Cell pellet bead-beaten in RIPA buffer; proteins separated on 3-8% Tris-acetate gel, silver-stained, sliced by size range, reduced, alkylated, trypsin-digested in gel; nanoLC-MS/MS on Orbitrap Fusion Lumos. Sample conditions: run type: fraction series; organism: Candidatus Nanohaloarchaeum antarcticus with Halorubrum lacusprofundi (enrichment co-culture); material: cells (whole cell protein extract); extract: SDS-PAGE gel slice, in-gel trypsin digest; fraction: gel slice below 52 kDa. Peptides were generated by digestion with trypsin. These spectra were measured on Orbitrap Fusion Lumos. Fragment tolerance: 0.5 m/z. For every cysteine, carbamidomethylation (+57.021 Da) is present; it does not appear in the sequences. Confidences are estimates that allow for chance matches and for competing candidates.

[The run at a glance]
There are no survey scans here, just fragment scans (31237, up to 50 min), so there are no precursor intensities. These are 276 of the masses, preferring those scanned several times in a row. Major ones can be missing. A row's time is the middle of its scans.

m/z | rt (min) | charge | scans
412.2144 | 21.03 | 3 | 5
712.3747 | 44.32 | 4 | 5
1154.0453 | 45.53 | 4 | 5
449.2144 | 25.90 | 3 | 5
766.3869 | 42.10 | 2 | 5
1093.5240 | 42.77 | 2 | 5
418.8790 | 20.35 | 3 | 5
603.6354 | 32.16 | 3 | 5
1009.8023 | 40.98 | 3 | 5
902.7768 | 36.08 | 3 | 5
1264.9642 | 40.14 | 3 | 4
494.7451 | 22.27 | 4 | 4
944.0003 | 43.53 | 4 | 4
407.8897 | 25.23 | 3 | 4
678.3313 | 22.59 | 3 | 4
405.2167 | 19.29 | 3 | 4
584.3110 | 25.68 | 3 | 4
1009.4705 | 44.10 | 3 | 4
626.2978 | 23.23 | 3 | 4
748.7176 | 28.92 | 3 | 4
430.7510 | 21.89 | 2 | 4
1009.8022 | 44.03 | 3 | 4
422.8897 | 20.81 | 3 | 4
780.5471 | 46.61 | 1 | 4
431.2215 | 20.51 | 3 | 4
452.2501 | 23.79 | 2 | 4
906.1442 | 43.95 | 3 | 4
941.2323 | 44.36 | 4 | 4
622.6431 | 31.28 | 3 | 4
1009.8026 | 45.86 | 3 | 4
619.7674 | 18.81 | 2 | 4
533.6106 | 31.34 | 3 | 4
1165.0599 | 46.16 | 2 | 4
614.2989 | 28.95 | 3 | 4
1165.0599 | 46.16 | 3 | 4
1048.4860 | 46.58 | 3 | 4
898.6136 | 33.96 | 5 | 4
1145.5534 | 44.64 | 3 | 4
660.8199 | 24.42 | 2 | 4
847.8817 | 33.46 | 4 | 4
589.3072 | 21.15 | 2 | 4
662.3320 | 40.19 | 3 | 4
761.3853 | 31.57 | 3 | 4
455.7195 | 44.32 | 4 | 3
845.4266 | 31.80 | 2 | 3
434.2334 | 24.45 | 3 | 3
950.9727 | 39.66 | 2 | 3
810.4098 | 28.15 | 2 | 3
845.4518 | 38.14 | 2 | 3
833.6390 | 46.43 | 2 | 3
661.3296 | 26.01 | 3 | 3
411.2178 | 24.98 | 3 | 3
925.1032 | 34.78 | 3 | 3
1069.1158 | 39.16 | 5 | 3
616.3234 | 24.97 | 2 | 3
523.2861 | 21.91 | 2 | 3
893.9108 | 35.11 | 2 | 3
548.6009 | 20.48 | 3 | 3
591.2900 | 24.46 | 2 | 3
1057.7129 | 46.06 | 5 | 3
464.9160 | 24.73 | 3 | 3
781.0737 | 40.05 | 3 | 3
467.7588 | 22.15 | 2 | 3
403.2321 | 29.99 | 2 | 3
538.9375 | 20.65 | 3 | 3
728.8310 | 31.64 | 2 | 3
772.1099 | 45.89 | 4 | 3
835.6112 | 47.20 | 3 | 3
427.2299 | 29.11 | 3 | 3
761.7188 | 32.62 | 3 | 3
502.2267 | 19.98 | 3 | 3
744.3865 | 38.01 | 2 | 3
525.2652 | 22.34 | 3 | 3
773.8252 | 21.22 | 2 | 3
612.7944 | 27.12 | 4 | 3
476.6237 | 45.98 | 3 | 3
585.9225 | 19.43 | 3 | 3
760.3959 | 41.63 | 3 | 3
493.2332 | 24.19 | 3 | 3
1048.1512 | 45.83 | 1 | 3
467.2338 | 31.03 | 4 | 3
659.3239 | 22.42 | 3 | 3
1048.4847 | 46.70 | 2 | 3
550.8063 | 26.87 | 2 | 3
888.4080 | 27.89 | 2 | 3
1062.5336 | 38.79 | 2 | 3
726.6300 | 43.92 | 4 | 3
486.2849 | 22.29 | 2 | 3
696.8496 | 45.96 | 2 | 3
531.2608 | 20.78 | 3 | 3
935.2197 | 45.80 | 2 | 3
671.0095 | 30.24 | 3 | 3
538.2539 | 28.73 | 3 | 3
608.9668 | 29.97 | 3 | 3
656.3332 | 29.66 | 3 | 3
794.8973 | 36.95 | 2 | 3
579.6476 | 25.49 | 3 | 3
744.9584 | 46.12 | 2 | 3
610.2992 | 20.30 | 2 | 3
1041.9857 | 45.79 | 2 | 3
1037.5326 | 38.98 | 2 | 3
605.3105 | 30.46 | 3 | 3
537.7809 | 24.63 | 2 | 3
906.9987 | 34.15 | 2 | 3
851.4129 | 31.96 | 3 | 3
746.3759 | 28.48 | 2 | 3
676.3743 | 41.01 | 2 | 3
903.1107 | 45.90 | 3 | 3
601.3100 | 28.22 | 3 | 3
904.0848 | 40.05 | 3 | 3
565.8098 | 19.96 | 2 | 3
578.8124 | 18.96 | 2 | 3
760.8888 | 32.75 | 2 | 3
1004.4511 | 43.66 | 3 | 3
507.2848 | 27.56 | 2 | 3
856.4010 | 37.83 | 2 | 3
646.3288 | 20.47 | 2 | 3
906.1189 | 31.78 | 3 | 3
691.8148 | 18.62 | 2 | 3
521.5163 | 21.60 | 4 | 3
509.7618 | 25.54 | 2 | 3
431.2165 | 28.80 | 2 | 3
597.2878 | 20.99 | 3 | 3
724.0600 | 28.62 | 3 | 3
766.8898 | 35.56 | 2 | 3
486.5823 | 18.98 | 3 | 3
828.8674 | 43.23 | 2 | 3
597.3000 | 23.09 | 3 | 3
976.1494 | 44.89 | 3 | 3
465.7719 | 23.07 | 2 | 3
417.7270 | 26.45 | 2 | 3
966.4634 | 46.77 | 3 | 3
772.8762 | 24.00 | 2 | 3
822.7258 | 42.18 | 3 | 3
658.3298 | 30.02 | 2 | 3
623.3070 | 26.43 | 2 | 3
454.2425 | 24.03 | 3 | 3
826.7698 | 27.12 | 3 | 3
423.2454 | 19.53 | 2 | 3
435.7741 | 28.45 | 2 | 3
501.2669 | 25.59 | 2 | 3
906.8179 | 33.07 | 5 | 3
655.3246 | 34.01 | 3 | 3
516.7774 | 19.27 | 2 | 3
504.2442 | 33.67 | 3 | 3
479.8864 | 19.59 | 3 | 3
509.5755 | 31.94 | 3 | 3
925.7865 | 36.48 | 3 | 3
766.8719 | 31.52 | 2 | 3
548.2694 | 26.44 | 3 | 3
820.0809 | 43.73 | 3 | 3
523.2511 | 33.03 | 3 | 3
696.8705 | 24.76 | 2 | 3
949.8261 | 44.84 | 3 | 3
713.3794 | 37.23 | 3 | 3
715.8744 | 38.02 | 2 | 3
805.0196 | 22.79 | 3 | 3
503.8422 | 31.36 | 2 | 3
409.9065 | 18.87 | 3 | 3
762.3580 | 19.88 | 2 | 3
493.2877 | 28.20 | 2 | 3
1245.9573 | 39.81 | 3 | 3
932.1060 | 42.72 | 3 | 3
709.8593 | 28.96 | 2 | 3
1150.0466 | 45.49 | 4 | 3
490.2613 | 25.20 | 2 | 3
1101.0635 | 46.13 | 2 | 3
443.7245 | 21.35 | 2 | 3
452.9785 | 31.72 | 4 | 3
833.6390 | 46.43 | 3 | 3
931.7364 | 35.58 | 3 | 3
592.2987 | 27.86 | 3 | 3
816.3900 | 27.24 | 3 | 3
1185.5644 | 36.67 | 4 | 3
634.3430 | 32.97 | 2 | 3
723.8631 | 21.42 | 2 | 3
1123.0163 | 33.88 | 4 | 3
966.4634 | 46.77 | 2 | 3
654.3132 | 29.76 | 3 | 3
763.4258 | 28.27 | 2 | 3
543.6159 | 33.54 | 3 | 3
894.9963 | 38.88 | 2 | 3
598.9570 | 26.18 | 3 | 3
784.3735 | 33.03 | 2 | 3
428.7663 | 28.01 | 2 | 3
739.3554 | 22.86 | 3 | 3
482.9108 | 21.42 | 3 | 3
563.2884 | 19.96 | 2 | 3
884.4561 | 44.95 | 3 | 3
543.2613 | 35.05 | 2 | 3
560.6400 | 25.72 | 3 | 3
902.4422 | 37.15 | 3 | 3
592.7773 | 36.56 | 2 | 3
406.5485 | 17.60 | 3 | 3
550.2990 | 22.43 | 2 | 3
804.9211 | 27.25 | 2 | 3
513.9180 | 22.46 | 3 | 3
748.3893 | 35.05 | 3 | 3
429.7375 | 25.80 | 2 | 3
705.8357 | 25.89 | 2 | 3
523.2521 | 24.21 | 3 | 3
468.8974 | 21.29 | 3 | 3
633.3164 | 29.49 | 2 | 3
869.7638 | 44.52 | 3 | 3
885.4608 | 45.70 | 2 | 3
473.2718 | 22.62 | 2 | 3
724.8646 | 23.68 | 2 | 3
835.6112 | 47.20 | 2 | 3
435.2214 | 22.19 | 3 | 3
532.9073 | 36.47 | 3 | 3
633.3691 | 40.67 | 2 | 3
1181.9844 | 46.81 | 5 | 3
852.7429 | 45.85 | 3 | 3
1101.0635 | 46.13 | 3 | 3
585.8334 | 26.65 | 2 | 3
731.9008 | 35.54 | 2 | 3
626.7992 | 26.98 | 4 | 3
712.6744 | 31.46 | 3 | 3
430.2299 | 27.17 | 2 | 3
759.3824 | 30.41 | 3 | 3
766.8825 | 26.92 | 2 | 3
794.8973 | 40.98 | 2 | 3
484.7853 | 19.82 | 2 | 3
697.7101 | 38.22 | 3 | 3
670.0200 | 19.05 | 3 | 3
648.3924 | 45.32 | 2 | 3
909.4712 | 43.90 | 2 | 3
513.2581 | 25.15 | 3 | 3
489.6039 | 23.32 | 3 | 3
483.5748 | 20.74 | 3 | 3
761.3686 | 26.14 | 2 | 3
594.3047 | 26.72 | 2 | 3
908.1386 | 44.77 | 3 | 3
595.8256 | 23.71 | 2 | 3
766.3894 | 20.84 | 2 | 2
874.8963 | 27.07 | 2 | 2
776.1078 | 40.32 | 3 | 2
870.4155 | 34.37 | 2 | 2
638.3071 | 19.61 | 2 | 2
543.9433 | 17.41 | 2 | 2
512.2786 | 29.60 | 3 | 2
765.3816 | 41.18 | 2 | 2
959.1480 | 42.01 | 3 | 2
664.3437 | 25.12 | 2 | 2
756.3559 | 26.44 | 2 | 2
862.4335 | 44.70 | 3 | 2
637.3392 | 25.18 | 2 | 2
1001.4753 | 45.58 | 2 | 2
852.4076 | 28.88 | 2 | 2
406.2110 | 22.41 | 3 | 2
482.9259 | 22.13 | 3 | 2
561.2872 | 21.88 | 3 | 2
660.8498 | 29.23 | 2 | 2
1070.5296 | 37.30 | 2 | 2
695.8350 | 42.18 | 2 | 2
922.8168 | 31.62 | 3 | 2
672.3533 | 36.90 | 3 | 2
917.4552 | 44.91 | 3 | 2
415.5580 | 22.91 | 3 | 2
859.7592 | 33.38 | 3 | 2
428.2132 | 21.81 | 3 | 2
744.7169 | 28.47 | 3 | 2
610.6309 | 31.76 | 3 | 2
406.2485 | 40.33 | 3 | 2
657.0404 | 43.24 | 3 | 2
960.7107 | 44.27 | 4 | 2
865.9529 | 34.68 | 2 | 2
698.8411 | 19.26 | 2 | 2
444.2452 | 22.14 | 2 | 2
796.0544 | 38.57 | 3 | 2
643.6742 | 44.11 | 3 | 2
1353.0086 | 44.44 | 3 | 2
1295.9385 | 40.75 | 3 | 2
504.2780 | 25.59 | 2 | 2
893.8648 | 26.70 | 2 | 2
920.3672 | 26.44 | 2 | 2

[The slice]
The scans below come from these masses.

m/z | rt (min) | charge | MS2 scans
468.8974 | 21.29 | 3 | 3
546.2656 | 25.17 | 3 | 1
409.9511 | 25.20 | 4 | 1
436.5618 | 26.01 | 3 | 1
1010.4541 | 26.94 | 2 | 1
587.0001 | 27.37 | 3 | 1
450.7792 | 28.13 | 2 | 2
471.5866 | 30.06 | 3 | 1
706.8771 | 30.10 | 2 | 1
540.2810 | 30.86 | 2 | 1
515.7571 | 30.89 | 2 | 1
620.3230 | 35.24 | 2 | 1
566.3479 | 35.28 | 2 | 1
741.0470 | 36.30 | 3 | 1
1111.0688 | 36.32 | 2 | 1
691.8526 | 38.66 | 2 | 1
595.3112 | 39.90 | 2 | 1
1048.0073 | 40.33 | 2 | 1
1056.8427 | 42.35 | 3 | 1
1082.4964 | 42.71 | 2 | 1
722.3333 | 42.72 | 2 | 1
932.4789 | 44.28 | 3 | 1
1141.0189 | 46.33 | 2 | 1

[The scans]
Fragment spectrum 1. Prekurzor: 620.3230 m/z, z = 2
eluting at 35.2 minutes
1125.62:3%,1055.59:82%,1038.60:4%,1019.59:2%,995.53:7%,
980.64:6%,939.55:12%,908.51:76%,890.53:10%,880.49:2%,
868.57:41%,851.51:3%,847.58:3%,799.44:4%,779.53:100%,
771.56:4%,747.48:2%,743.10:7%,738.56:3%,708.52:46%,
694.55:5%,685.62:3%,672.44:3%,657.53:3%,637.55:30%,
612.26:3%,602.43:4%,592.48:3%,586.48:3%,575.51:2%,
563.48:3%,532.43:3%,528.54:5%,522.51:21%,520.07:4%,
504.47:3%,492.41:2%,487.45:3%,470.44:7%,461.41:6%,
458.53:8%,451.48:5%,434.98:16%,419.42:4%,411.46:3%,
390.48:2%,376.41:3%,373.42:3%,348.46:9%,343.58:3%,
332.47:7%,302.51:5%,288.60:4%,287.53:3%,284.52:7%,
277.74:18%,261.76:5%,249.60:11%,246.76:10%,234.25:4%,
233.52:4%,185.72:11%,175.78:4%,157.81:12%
Peak assignments: 779.53 [y7], 1055.59 [y9], 908.51 [y8], 708.52 [y6], 637.55 [y5], 522.51 [y4], 890.53 [y8-H2O], 332.47 [b3], 461.41 [b4], 451.48 [y3], 771.56 [b8-H2O], 1038.60 [y9-NH3], 532.43 [b5], 575.51 [a6]
Leading candidate: ALFEAADAYLR (confidence 0.99)

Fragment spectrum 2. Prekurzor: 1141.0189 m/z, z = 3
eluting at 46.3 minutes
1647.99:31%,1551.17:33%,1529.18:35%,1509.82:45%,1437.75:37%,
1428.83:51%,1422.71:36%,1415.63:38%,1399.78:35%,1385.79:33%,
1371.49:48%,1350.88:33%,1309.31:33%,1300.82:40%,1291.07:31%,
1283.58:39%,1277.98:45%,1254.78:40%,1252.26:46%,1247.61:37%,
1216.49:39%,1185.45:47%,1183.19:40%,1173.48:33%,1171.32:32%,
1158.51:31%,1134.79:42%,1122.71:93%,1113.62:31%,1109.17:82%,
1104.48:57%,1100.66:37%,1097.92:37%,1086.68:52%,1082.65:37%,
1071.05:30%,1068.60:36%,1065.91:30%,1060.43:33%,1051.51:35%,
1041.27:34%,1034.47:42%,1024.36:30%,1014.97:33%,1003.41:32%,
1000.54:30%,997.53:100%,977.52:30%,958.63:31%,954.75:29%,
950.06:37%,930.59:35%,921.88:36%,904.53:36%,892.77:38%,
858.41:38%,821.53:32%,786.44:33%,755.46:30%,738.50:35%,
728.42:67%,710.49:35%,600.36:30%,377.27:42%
Peak assignments: none
Leading candidate: no confident match

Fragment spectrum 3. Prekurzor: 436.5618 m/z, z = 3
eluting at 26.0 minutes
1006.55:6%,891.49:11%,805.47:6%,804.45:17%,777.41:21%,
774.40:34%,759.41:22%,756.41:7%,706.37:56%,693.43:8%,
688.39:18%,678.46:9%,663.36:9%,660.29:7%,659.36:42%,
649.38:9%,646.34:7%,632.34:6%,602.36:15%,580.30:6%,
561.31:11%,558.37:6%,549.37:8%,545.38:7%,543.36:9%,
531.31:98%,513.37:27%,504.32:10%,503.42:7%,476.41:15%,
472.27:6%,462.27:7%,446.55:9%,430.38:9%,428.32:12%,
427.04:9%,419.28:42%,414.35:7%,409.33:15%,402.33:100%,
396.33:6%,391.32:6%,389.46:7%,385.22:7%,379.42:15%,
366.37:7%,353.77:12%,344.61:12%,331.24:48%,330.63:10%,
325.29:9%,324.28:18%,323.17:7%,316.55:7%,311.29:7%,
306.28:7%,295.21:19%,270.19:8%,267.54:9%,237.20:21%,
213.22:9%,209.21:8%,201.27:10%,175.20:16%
Peak assignments: 402.33 [y4], 531.31 [y5], 706.37 [b7], 331.24 [y3], 419.28 [b4-H2O], 659.36 [y7], 774.40 [y8], 513.37 [y5-H2O], 759.41 [b8-H2O], 237.20 [b2], 777.41 [b8], 688.39 [b7-H2O], 324.28 [b3], 175.20 [y1], 602.36 [y6], 409.33 [a4], 353.77 [b7++], 330.63 [y7++], 649.38 [b6], 209.21 [a2], 389.46 [b8++], 385.22 [y4-NH3], 660.29 [y7 13C], 756.41 [y8-H2O], 306.28 [b3-H2O], 558.37 [b12-H2O++]
Leading candidate: HVSLPDGAEAGVR (confidence 0.99)

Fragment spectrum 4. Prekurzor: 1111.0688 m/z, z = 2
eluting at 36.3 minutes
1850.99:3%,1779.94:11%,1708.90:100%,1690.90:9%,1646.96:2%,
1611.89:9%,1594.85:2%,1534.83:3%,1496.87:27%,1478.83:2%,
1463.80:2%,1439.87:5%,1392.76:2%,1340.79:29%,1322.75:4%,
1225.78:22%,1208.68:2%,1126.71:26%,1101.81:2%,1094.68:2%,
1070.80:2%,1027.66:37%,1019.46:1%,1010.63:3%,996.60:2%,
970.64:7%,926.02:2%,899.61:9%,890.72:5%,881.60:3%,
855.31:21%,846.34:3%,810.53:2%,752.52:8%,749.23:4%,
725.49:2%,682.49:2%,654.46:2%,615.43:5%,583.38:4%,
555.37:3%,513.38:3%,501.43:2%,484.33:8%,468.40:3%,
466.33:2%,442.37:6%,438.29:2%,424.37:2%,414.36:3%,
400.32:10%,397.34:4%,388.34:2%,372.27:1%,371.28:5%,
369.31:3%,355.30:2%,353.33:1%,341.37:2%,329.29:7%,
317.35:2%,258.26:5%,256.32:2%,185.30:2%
Peak assignments: 1708.90 [y17], 1027.66 [y10], 1340.79 [y13], 1496.87 [y15], 1126.71 [y11], 1225.78 [y12], 855.31 [y17++], 1779.94 [y18], 1690.90 [y17-H2O], 899.61 [y8], 1611.89 [y16], 752.52 [y7], 484.33 [y5-NH3], 970.64 [y9], 442.37 [b5], 890.72 [y18++], 1439.87 [y14], 615.43 [y6], 749.23 [y15++], 513.38 [b6], 1850.99 [y19], 414.36 [a5], 1010.63 [y10-NH3], 501.43 [y5], 1208.68 [y12-NH3], 388.34 [y4], 256.32 [b3], 185.30 [b2], 1478.83 [y15-H2O], 424.37 [b5-H2O], 996.60 [b11], 1594.85 [y16-NH3], 725.49 [b8], 317.35 [y3], 353.33 [b4-H2O]
Leading candidate: IAADAAPDGVDVVGAFHNLAAAR (confidence 0.99)

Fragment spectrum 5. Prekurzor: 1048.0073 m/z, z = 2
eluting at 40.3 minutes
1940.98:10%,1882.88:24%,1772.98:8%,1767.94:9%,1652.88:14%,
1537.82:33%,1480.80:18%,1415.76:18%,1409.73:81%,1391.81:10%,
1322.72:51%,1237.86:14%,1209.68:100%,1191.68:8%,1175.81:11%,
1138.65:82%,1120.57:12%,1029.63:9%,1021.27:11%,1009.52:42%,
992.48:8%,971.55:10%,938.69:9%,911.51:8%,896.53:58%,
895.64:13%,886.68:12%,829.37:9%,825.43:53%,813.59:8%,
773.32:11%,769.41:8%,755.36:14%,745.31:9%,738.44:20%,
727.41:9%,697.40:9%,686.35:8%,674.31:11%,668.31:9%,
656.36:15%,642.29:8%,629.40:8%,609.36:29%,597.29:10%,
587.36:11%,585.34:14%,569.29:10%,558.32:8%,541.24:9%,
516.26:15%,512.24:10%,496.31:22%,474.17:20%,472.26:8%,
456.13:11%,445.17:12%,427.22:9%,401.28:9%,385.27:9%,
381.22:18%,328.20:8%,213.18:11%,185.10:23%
Peak assignments: 1209.68 [y11], 1138.65 [y10], 1409.73 [y13], 896.53 [y8], 825.43 [y7], 1322.72 [y12], 1009.52 [y9], 1537.82 [y15], 609.36 [y5], 1882.88 [y18], 185.10 [a2], 496.31 [y4], 738.44 [y6], 381.22 [y3], 1480.80 [y14], 755.36 [b8-H2O], 1652.88 [y16], 1120.57 [y10-H2O], 773.32 [b8], 213.18 [b2], 587.36 [a6], 1391.81 [y13-H2O], 597.29 [b6-H2O], 745.31 [a8], 1767.94 [y17], 541.24 [b5-NH3], 668.31 [b7-H2O], 686.35 [b7], 1191.68 [y11-H2O], 558.32 [b5], 992.48 [y9-NH3], 328.20 [b3], 769.41 [y15++]
Leading candidate: LVDDDGASLAELASELDYAK (confidence 0.99)

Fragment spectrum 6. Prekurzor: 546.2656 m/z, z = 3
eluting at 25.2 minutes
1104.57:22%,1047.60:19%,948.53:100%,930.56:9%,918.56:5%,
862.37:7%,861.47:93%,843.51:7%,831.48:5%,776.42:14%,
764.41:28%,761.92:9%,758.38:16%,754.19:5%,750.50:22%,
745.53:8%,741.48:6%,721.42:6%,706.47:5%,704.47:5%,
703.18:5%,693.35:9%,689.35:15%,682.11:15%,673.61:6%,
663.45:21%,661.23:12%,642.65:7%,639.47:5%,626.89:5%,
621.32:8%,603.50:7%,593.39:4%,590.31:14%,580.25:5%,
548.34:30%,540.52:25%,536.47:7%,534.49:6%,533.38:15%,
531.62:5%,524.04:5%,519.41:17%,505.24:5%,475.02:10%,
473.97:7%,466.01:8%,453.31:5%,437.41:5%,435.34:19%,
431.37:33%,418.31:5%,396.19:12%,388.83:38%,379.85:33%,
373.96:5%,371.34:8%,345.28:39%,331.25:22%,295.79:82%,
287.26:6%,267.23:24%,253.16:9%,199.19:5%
Peak assignments: 948.53 [y8], 861.47 [y7], 295.79 [b6++], 345.28 [b7++], 388.83 [b8++], 379.85 [b8-H2O++], 431.37 [y7++], 548.34 [y4], 764.41 [y6], 540.52 [precursor-H2O+++], 267.23 [b5++], 1104.57 [y10], 750.50 [y14++], 663.45 [y5], 435.34 [y3], 1047.60 [y9], 758.38 [b8-H2O], 689.35 [b7], 533.38 [b5], 590.31 [b6], 776.42 [b8], 396.19 [b4], 475.02 [y8++], 930.56 [y8-H2O], 621.32 [y11++], 862.37 [y7 13C], 843.51 [y7-H2O], 741.48 [y14-H2O++], 534.49 [b5 13C], 505.24 [a5], 418.31 [y3-NH3], 437.41 [b9++]
Leading candidate: HGSNHGVSPTDLPYR (confidence 0.99)

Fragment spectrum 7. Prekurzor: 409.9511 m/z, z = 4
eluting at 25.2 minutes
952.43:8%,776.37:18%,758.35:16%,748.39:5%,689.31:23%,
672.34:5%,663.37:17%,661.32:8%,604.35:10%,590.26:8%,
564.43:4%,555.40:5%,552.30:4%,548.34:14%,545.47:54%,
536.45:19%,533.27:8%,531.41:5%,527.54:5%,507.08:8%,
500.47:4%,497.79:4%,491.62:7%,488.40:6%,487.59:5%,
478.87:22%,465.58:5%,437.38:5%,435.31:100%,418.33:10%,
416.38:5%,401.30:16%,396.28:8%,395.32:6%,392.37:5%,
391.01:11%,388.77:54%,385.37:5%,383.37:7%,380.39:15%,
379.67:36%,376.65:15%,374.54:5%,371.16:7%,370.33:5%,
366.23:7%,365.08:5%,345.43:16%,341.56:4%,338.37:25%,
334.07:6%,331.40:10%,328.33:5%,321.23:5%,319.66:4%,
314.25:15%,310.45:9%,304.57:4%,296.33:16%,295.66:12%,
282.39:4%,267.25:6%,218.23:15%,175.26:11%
The same neutral mass as scan 6, in a different charge state and at about the same time. Shared peaks include that scan's b7, b7++, b8, b8++, b9++, y3, y4 and y5.
Peak assignments: 435.31 [y3], 388.77 [b8++], 545.47 [b11++], 379.67 [b8-H2O++], 689.31 [b7], 478.87 [b10-H2O++], 536.45 [b11-H2O++], 776.37 [b8], 663.37 [y5], 345.43 [b7++], 758.35 [b8-H2O], 218.23 [y3++], 548.34 [y4], 295.66 [b6++], 175.26 [y1], 418.33 [y3-NH3], 590.26 [b6], 396.28 [b4], 533.27 [b5], 437.38 [b9++], 672.34 [b7-NH3]
Leading candidate: HGSNHGVSPTDLPYR (confidence 0.99)

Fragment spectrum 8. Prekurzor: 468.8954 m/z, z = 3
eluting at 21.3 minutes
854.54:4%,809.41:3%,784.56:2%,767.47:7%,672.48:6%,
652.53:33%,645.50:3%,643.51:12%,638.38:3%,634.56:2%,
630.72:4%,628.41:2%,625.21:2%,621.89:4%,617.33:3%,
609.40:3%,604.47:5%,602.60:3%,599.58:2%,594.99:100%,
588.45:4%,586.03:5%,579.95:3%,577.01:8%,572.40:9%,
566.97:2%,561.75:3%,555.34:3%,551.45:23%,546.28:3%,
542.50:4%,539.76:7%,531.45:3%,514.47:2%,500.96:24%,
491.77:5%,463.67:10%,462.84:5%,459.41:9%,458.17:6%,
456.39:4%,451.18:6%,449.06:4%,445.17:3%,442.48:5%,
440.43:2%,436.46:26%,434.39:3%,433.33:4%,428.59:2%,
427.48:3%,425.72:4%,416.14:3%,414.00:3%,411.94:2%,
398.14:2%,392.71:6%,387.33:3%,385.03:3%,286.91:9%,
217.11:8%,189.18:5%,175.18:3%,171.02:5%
Peak assignments: 594.99 [y10++], 652.53 [y11++], 436.46 [y7++], 500.96 [y8++], 551.45 [y9++], 643.51 [y11-H2O++], 572.40 [y4], 459.41 [y3], 286.91 [y4++], 217.11 [b2], 175.18 [y1], 784.56 [y6]
Leading candidate: TDSTESPDLQRR (confidence 0.99)

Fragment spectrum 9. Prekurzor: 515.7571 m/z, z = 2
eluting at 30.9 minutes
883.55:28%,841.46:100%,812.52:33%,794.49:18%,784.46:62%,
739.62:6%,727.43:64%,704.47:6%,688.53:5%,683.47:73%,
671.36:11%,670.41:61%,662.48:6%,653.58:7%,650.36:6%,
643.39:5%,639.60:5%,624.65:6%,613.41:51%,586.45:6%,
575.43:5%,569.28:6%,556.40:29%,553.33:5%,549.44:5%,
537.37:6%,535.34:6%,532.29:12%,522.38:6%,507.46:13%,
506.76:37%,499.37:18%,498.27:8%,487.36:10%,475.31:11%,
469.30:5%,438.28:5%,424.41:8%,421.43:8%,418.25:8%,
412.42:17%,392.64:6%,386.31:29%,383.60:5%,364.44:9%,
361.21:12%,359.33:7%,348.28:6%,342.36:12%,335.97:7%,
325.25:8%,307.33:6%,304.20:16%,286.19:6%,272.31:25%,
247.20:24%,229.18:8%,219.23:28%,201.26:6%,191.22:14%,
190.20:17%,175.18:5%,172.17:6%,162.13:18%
Peak assignments: 841.46 [y10], 727.43 [y8], 784.46 [y9], 670.41 [y7], 613.41 [y6], 506.76 [precursor-H2O++], 386.31 [y3], 556.40 [y5], 219.23 [a2], 272.31 [y2], 247.20 [b2], 499.37 [y4], 162.13 [a1], 190.20 [b1], 304.20 [b3], 361.21 [b4], 532.29 [b7], 475.31 [b6], 671.36 [y7 13C], 364.44 [y8++], 418.25 [b5], 421.43 [y10++], 229.18 [b2-H2O], 307.33 [y6++], 286.19 [b3-H2O], 175.18 [y1]
Leading candidate: [Acetyl]-FGGGGGGLNPR (confidence 0.99)

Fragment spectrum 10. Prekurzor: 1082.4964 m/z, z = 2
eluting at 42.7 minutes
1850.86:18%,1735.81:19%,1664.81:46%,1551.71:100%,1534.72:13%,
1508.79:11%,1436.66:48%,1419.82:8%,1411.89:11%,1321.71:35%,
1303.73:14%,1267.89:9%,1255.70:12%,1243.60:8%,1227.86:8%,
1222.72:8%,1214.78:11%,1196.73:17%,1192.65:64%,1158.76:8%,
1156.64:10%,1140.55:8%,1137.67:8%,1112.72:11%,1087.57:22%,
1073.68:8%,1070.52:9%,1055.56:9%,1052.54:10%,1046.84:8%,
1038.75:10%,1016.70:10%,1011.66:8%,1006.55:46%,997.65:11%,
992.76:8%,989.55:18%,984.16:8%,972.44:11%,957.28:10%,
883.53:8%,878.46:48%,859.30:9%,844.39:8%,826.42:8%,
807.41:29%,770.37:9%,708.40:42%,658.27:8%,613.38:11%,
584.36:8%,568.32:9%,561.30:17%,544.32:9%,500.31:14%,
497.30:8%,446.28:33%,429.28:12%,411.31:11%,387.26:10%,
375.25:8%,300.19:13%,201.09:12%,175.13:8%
Peak assignments: 1551.71 [y13], 1192.65 [y10], 1436.66 [y12], 878.46 [y8], 1664.81 [y14], 1006.55 [y9], 708.40 [y6], 1321.71 [y11], 446.28 [y4], 807.41 [y7], 1735.81 [y15], 989.55 [y9-NH3], 1850.86 [y16], 561.30 [y5], 500.31 [b5], 1303.73 [y11-H2O], 1534.72 [y13-NH3], 201.09 [b2], 429.28 [b4], 972.44 [b9], 613.38 [b6], 411.31 [b4-H2O], 544.32 [y5-NH3], 826.42 [b8-NH3], 375.25 [y3], 1140.55 [b10-H2O], 175.13 [y1], 1073.68 [precursor-H2O++]
Leading candidate: AELDALDDEWQAVFDAAER (confidence 0.99)

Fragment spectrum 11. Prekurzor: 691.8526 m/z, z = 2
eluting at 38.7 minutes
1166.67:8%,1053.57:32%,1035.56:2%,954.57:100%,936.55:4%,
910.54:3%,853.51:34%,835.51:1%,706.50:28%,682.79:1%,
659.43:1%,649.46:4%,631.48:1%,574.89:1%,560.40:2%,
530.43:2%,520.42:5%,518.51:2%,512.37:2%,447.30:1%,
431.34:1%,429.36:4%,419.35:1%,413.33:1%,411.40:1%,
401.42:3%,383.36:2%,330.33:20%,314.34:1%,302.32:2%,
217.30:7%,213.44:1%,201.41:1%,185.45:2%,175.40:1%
Peak assignments: 954.57 [y8], 853.51 [y7], 1053.57 [y9], 706.50 [y6], 330.33 [b3], 1166.67 [y10], 217.30 [b2], 520.42 [y4], 649.46 [y5], 429.36 [b4], 1035.56 [y9-H2O], 530.43 [b5], 302.32 [a3], 419.35 [y3], 659.43 [b6-H2O]
Leading candidate: TDLVTFGETMLR (confidence 0.99)

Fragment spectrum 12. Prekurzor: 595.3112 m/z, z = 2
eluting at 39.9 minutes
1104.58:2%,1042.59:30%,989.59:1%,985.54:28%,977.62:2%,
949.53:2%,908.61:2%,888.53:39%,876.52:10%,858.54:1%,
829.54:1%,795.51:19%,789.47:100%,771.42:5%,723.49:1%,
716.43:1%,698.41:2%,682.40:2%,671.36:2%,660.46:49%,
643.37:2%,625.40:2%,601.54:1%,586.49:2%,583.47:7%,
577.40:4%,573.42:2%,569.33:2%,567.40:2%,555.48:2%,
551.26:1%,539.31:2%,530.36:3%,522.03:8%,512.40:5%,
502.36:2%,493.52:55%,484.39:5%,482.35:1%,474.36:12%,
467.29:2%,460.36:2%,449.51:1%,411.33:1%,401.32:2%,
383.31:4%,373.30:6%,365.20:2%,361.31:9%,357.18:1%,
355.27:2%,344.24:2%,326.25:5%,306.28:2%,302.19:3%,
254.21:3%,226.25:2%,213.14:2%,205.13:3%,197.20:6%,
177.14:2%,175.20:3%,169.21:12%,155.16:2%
Peak assignments: 789.47 [y5], 493.52 [y7++], 660.46 [y4], 888.53 [y6], 1042.59 [y8], 985.54 [y7], 474.36 [y3], 361.31 [y2], 522.03 [y8++], 373.30 [a4], 771.42 [y5-H2O], 484.39 [y7-H2O++], 512.40 [b5-H2O], 383.31 [b4-H2O], 302.19 [b3], 175.20 [y1], 530.36 [b5], 205.13 [b2], 586.49 [precursor-H2O++], 502.36 [a5], 177.14 [a2]
Leading candidate: FGPVEWIWR (confidence 0.99)

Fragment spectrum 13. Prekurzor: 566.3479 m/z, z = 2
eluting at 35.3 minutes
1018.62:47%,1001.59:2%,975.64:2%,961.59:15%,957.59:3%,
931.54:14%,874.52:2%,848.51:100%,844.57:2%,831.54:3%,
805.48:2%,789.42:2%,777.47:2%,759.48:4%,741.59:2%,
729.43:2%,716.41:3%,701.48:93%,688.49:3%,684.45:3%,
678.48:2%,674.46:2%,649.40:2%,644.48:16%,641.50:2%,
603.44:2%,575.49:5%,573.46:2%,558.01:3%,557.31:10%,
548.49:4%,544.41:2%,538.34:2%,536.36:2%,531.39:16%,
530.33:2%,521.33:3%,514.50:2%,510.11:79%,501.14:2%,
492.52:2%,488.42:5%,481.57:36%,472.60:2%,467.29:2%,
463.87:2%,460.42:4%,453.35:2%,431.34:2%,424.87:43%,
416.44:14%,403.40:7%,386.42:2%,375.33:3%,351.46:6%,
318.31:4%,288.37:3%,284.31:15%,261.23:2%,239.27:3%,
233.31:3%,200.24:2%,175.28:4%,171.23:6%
Peak assignments: 848.51 [y7], 701.48 [y6], 510.11 [y9++], 1018.62 [y9], 424.87 [y7++], 481.57 [y8++], 531.39 [y4], 644.48 [y5], 284.31 [b3], 961.59 [y8], 416.44 [y3], 557.31 [precursor-H2O++], 403.40 [a4], 351.46 [y6++], 171.23 [b2], 488.42 [b5], 175.28 [y1], 460.42 [a5], 716.41 [b7], 684.45 [y6-NH3], 688.49 [a7], 831.54 [y7-NH3], 288.37 [y2], 957.59 [b9], 431.34 [b4], 1001.59 [y9-NH3], 573.46 [a6], 844.57 [b8]
Leading candidate: IGLFGLDKLR (confidence 0.99)

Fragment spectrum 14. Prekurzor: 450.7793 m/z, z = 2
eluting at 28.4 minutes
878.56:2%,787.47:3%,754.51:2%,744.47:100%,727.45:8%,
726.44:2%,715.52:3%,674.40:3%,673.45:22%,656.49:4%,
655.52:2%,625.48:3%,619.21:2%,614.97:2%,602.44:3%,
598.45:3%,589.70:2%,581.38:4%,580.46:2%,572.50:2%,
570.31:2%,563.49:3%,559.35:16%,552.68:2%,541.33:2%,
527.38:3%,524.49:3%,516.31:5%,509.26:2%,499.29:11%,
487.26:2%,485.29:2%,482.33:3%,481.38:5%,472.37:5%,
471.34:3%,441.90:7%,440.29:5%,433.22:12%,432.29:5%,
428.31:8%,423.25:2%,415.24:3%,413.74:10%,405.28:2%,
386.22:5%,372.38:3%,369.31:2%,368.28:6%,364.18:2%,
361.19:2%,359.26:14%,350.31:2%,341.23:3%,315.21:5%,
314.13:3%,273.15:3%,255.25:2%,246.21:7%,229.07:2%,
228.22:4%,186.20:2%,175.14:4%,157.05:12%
Peak assignments: 744.47 [y7], 673.45 [y6], 559.35 [y5], 359.26 [y3], 157.05 [b2], 413.74 [y8-H2O++ or y8-NH3++], 727.45 [y7-NH3], 246.21 [y2], 472.37 [y4], 656.49 [y6-NH3], 674.40 [y6 13C], 341.23 [y3-H2O], 754.51 [b8]
Leading candidate: GVANSILVK (confidence 0.99)

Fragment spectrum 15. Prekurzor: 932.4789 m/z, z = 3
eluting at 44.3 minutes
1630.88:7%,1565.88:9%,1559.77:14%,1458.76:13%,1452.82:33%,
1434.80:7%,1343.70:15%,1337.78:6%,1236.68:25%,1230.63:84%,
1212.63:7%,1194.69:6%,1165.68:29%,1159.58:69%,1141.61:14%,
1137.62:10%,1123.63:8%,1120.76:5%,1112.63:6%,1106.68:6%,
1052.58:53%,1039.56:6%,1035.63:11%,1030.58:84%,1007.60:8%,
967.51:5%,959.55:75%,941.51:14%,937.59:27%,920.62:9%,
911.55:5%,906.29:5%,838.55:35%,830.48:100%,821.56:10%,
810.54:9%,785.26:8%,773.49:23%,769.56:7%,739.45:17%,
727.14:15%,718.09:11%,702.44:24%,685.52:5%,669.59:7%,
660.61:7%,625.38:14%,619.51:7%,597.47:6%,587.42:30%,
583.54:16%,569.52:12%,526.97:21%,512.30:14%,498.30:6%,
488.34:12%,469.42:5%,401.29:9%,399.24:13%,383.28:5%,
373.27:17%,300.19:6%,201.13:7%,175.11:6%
Peak assignments: 830.48 [y8], 1230.63 [y12], 1030.58 [y10], 959.55 [y9], 1159.58 [y11], 1052.58 [b9], 838.55 [b7], 1452.82 [b13], 587.42 [y5], 1165.68 [b10], 937.59 [b8], 1236.68 [b11], 702.44 [y6], 773.49 [y7], 526.97 [b9++], 739.45 [b6], 373.27 [y3], 583.54 [b10++], 727.14 [b13++], 1343.70 [y13], 625.38 [b5], 941.51 [y9-H2O], 512.30 [b4], 1559.77 [y15], 1141.61 [y11-H2O], 1458.76 [y14], 399.24 [b3], 488.34 [y4], 1035.63 [b9-NH3], 718.09 [b13-H2O++], 821.56 [b7-NH3], 1137.62 [a10], 920.62 [b8-NH3], 1565.88 [b14], 669.59 [b12++], 1434.80 [b13-H2O], 1630.88 [y16], 1337.78 [b12], 175.11 [y1], 597.47 [a5], 469.42 [b8++], 685.52 [y6-NH3]
Leading candidate: FNHILNVVDLATDIAEAEGADVDVVR (confidence 0.99)

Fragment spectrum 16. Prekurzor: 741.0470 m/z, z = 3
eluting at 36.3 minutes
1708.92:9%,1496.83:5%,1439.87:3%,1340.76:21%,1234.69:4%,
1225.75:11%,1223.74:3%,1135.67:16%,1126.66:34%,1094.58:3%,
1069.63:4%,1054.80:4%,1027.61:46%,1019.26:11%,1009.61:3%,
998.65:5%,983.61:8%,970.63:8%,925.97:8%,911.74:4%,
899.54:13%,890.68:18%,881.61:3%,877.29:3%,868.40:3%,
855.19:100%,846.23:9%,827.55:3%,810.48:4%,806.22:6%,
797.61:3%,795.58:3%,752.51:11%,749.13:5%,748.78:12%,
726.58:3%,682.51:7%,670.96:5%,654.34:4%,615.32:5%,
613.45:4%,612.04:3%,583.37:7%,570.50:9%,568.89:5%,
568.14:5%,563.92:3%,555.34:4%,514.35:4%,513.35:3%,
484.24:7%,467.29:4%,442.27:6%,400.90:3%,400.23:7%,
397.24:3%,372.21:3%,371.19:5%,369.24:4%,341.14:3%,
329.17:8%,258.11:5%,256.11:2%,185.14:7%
Same neutral mass as scan 4, at another charge and at about the same time. Recurring here: scan 4's y12, y13, y14, y15, y15++, y17, y17++ and y18++.
Peak assignments: 855.19 [y17++], 1027.61 [y10], 1126.66 [y11], 1340.76 [y13], 890.68 [y18++], 899.54 [y8], 748.78 [y15++], 1225.75 [y12], 752.51 [y7], 1019.26 [y21++], 1708.92 [y17], 570.50 [y17+++], 846.23 [y17-H2O++], 970.63 [y9], 983.61 [y20++], 925.97 [y19++], 484.24 [y5-NH3], 185.14 [b2], 442.27 [b5], 371.19 [b4], 615.32 [y6], 670.96 [y13++], 1496.83 [y15], 1054.80 [y22++], 514.35 [y10++], 613.45 [y12++], 513.35 [b6], 1439.87 [y14], 1009.61 [y10-H2O], 563.92 [y11++], 726.58 [b16-H2O++], 256.11 [b3]
Leading candidate: IAADAAPDGVDVVGAFHNLAAAR (confidence 0.99)

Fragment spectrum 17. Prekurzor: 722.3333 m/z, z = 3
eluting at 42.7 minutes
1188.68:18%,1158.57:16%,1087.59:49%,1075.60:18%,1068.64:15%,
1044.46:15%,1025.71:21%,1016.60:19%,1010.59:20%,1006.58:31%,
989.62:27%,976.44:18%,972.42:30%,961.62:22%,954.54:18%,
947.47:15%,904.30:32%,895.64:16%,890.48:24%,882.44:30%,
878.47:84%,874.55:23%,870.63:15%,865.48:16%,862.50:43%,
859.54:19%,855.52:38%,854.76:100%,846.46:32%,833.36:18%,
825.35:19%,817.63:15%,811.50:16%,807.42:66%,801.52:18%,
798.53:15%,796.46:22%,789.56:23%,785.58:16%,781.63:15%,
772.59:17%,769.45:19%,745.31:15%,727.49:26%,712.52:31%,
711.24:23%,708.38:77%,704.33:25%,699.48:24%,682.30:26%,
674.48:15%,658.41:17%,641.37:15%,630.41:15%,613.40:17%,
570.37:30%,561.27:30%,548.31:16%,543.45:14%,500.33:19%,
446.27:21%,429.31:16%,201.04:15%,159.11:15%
Peak assignments: 878.47 [y8], 708.38 [y6], 807.42 [y7], 1006.58 [y9], 972.42 [b9], 561.27 [y5], 446.27 [y4], 500.33 [b5], 825.35 [b8-H2O], 833.36 [y14++], 613.40 [b6], 429.31 [b4], 1158.57 [b10], 895.64 [b16++], 159.11 [Imm-W], 201.04 [b2]
Leading candidate: AELDALDDEWQAVFDAAER at M+1 (confidence 0.99)

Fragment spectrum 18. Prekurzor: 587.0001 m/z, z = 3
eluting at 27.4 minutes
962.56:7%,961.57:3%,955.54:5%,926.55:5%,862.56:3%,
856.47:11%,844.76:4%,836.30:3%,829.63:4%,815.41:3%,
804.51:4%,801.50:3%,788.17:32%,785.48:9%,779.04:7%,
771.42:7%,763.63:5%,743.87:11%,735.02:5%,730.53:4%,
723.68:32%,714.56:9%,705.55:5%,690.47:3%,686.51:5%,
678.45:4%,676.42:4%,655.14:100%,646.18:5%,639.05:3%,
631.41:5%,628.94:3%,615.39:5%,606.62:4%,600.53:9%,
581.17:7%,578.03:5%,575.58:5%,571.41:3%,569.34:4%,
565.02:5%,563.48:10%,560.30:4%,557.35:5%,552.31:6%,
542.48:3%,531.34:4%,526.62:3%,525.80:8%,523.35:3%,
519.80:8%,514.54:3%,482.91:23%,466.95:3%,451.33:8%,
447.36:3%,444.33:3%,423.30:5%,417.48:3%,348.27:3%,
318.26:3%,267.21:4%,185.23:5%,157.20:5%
Peak assignments: none
Leading candidate: unidentified

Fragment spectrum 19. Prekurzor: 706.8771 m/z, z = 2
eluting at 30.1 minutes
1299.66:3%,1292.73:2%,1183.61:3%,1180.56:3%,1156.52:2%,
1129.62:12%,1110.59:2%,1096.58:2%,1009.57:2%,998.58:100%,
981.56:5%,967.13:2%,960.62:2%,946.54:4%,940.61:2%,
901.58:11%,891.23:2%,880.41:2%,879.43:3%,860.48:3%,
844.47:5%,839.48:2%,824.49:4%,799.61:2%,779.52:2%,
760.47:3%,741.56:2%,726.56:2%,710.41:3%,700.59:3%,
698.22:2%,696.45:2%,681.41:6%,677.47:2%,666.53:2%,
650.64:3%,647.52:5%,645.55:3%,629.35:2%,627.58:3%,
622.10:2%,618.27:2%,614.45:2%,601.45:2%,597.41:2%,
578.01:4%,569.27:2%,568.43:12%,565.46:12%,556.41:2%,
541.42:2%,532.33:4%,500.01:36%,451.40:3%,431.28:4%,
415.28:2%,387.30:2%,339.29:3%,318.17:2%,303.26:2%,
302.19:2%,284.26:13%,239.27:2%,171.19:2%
Peak assignments: 998.58 [y9], 500.01 [y9++], 284.26 [b3], 1129.62 [y10], 565.46 [y10++], 568.43 [y5], 901.58 [y8], 681.41 [y6], 981.56 [y9-NH3], 844.47 [y7], 431.28 [y4], 1299.66 [y12], 451.40 [y8++], 541.42 [a6], 1110.59 [b10], 171.19 [b2], 415.28 [b4]
Leading candidate: IGIMPGYIHQAGR (confidence 0.99)

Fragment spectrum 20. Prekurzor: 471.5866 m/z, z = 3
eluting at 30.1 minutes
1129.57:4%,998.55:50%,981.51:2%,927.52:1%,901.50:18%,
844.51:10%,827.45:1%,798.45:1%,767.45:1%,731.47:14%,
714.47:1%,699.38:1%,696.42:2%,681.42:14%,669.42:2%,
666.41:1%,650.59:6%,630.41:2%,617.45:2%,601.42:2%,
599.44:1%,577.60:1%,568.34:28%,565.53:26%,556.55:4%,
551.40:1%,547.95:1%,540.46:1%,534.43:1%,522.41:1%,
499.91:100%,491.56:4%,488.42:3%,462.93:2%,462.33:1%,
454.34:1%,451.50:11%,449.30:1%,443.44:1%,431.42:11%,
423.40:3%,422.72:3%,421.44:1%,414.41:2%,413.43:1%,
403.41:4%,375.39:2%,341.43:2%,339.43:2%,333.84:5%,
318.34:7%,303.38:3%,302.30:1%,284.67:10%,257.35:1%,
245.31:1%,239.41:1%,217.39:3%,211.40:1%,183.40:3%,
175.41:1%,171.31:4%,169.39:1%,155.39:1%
Same neutral mass as scan 19, in a different charge state and at about the same time. Shared peaks include scan 19's y6, y7, y8, y8++, y9, y9++, y10 and y10++.
Peak assignments: 499.91 [y9++], 998.55 [y9], 568.34 [y5], 565.53 [y10++], 901.50 [y8], 681.42 [y6], 451.50 [y8++], 431.42 [y4], 844.51 [y7], 284.67 [y5++], 650.59 [y12++], 333.84 [y9+++], 171.31 [b2], 1129.57 [y10], 303.38 [y3], 422.72 [y7++], 341.43 [y6++]
Leading candidate: IGIMPGYIHQAGR (confidence 0.99)

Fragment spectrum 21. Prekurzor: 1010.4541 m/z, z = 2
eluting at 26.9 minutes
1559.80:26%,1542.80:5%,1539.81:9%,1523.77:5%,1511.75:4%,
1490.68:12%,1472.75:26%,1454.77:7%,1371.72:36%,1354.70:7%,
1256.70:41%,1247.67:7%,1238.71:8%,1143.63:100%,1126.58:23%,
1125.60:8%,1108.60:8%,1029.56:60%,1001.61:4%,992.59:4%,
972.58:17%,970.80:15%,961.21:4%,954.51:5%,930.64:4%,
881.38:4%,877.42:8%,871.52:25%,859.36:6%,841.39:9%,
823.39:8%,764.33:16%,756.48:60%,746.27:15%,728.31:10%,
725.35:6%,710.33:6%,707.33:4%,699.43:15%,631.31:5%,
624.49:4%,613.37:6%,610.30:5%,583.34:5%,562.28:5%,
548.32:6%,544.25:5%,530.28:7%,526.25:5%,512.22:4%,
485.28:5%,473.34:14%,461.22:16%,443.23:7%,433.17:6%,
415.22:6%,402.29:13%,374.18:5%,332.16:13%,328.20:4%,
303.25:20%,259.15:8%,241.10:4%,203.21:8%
Peak assignments: 1143.63 [y12], 1029.56 [y11], 756.48 [y8], 1256.70 [y13], 1371.72 [y14], 1559.80 [y16], 1472.75 [y15], 871.52 [y9], 1126.58 [y12-NH3], 303.25 [y3], 972.58 [y10], 764.33 [b7], 461.22 [b4], 699.43 [y7], 746.27 [b7-H2O], 473.34 [y5], 332.16 [b3], 402.29 [y4], 1125.60 [y12-H2O], 203.21 [b2], 1238.71 [y13-H2O], 877.42 [b8], 443.23 [b4-H2O], 1354.70 [y14-NH3], 530.28 [b5-H2O], 1454.77 [y15-H2O], 548.32 [b5], 433.17 [a4], 859.36 [b8-H2O], 954.51 [y10-H2O], 1542.80 [y16-NH3], 631.31 [b6-H2O], 1001.61 [precursor-H2O++]
Leading candidate: SDEESTDINGTDGPEAVGVK (confidence 0.99)

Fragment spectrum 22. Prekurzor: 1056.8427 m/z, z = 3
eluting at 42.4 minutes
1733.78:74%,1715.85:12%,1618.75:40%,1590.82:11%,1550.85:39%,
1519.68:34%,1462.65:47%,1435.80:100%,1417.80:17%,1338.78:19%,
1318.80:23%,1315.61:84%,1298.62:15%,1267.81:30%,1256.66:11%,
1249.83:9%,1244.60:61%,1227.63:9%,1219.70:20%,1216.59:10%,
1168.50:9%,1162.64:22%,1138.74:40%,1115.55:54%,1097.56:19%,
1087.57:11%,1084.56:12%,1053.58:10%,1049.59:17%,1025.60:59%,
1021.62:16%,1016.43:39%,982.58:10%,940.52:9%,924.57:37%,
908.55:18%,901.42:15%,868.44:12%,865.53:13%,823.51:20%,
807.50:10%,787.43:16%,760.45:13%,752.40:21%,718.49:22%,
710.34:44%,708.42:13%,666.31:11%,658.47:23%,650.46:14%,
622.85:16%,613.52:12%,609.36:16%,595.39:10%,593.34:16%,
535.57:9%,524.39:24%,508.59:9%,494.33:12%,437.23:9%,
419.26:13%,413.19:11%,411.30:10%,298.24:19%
Peak assignments: 1435.80 [y14], 1315.61 [b12], 1733.78 [b16], 1244.60 [b11], 1025.60 [y10], 1115.55 [b10], 1462.65 [b13], 710.34 [y7], 1618.75 [b15], 1138.74 [y11], 1016.43 [b9], 1550.85 [y15], 924.57 [y9], 1519.68 [b14], 1267.81 [y12], 524.39 [y5], 658.47 [b12++], 718.49 [y14++], 823.51 [y8], 1338.78 [y13], 1097.56 [b10-H2O], 1417.80 [y14-H2O], 622.85 [b11++], 787.43 [b7], 1298.62 [b12-NH3], 901.42 [b8], 650.46 [b6], 760.45 [b14++], 1087.57 [a10], 1216.59 [a11], 1227.63 [b11-NH3]
Leading candidate: FDNTTAHNDVEAFGVDPAELTTLGEHLGVV (confidence 0.99)

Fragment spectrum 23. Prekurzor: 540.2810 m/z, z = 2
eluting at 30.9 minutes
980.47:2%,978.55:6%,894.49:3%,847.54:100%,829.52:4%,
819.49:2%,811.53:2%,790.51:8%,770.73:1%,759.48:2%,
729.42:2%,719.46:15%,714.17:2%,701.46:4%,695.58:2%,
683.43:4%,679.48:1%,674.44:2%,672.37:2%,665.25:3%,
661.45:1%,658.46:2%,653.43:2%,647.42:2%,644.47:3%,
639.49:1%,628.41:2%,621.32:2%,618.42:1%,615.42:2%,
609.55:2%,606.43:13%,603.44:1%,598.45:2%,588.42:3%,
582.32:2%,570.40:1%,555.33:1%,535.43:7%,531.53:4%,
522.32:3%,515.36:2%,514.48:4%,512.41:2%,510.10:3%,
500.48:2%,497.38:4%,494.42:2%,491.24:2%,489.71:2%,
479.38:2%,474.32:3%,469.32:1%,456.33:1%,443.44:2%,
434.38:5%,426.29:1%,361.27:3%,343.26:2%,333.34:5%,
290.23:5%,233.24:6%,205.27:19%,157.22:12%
Peak assignments: 847.54 [y8], 205.27 [a2], 719.46 [y6], 606.43 [y5], 790.51 [y7], 535.43 [y4], 233.24 [b2], 978.55 [y9], 333.34 [y2], 434.38 [y3], 290.23 [b3], 829.52 [y8-H2O], 701.46 [y6-H2O], 531.53 [precursor-H2O++], 361.27 [b4], 474.32 [b5], 588.42 [y5-H2O]
Leading candidate: TMGALATTWK (confidence 0.99)

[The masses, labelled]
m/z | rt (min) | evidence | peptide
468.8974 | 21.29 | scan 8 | TDSTESPDLQRR
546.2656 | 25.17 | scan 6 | HGSNHGVSPTDLPYR
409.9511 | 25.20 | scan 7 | HGSNHGVSPTDLPYR
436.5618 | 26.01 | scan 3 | HVSLPDGAEAGVR
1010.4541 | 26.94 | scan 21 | SDEESTDINGTDGPEAVGVK
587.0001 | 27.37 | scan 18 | unknown
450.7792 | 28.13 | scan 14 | GVANSILVK
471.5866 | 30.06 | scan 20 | IGIMPGYIHQAGR
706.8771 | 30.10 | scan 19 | IGIMPGYIHQAGR
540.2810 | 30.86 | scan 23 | TMGALATTWK
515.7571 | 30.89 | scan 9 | [Acetyl]-FGGGGGGLNPR
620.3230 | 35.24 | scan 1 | ALFEAADAYLR
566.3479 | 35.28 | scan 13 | IGLFGLDKLR
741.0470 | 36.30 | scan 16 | IAADAAPDGVDVVGAFHNLAAAR
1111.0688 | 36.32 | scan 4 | IAADAAPDGVDVVGAFHNLAAAR
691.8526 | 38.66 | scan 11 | TDLVTFGETMLR
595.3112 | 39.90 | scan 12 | FGPVEWIWR
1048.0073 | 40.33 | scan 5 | LVDDDGASLAELASELDYAK
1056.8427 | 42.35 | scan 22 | FDNTTAHNDVEAFGVDPAELTTLGEHLGVV
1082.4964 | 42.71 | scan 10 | AELDALDDEWQAVFDAAER
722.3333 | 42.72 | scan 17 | AELDALDDEWQAVFDAAER at M+1
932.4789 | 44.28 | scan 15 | FNHILNVVDLATDIAEAEGADVDVVR
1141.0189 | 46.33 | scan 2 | unknown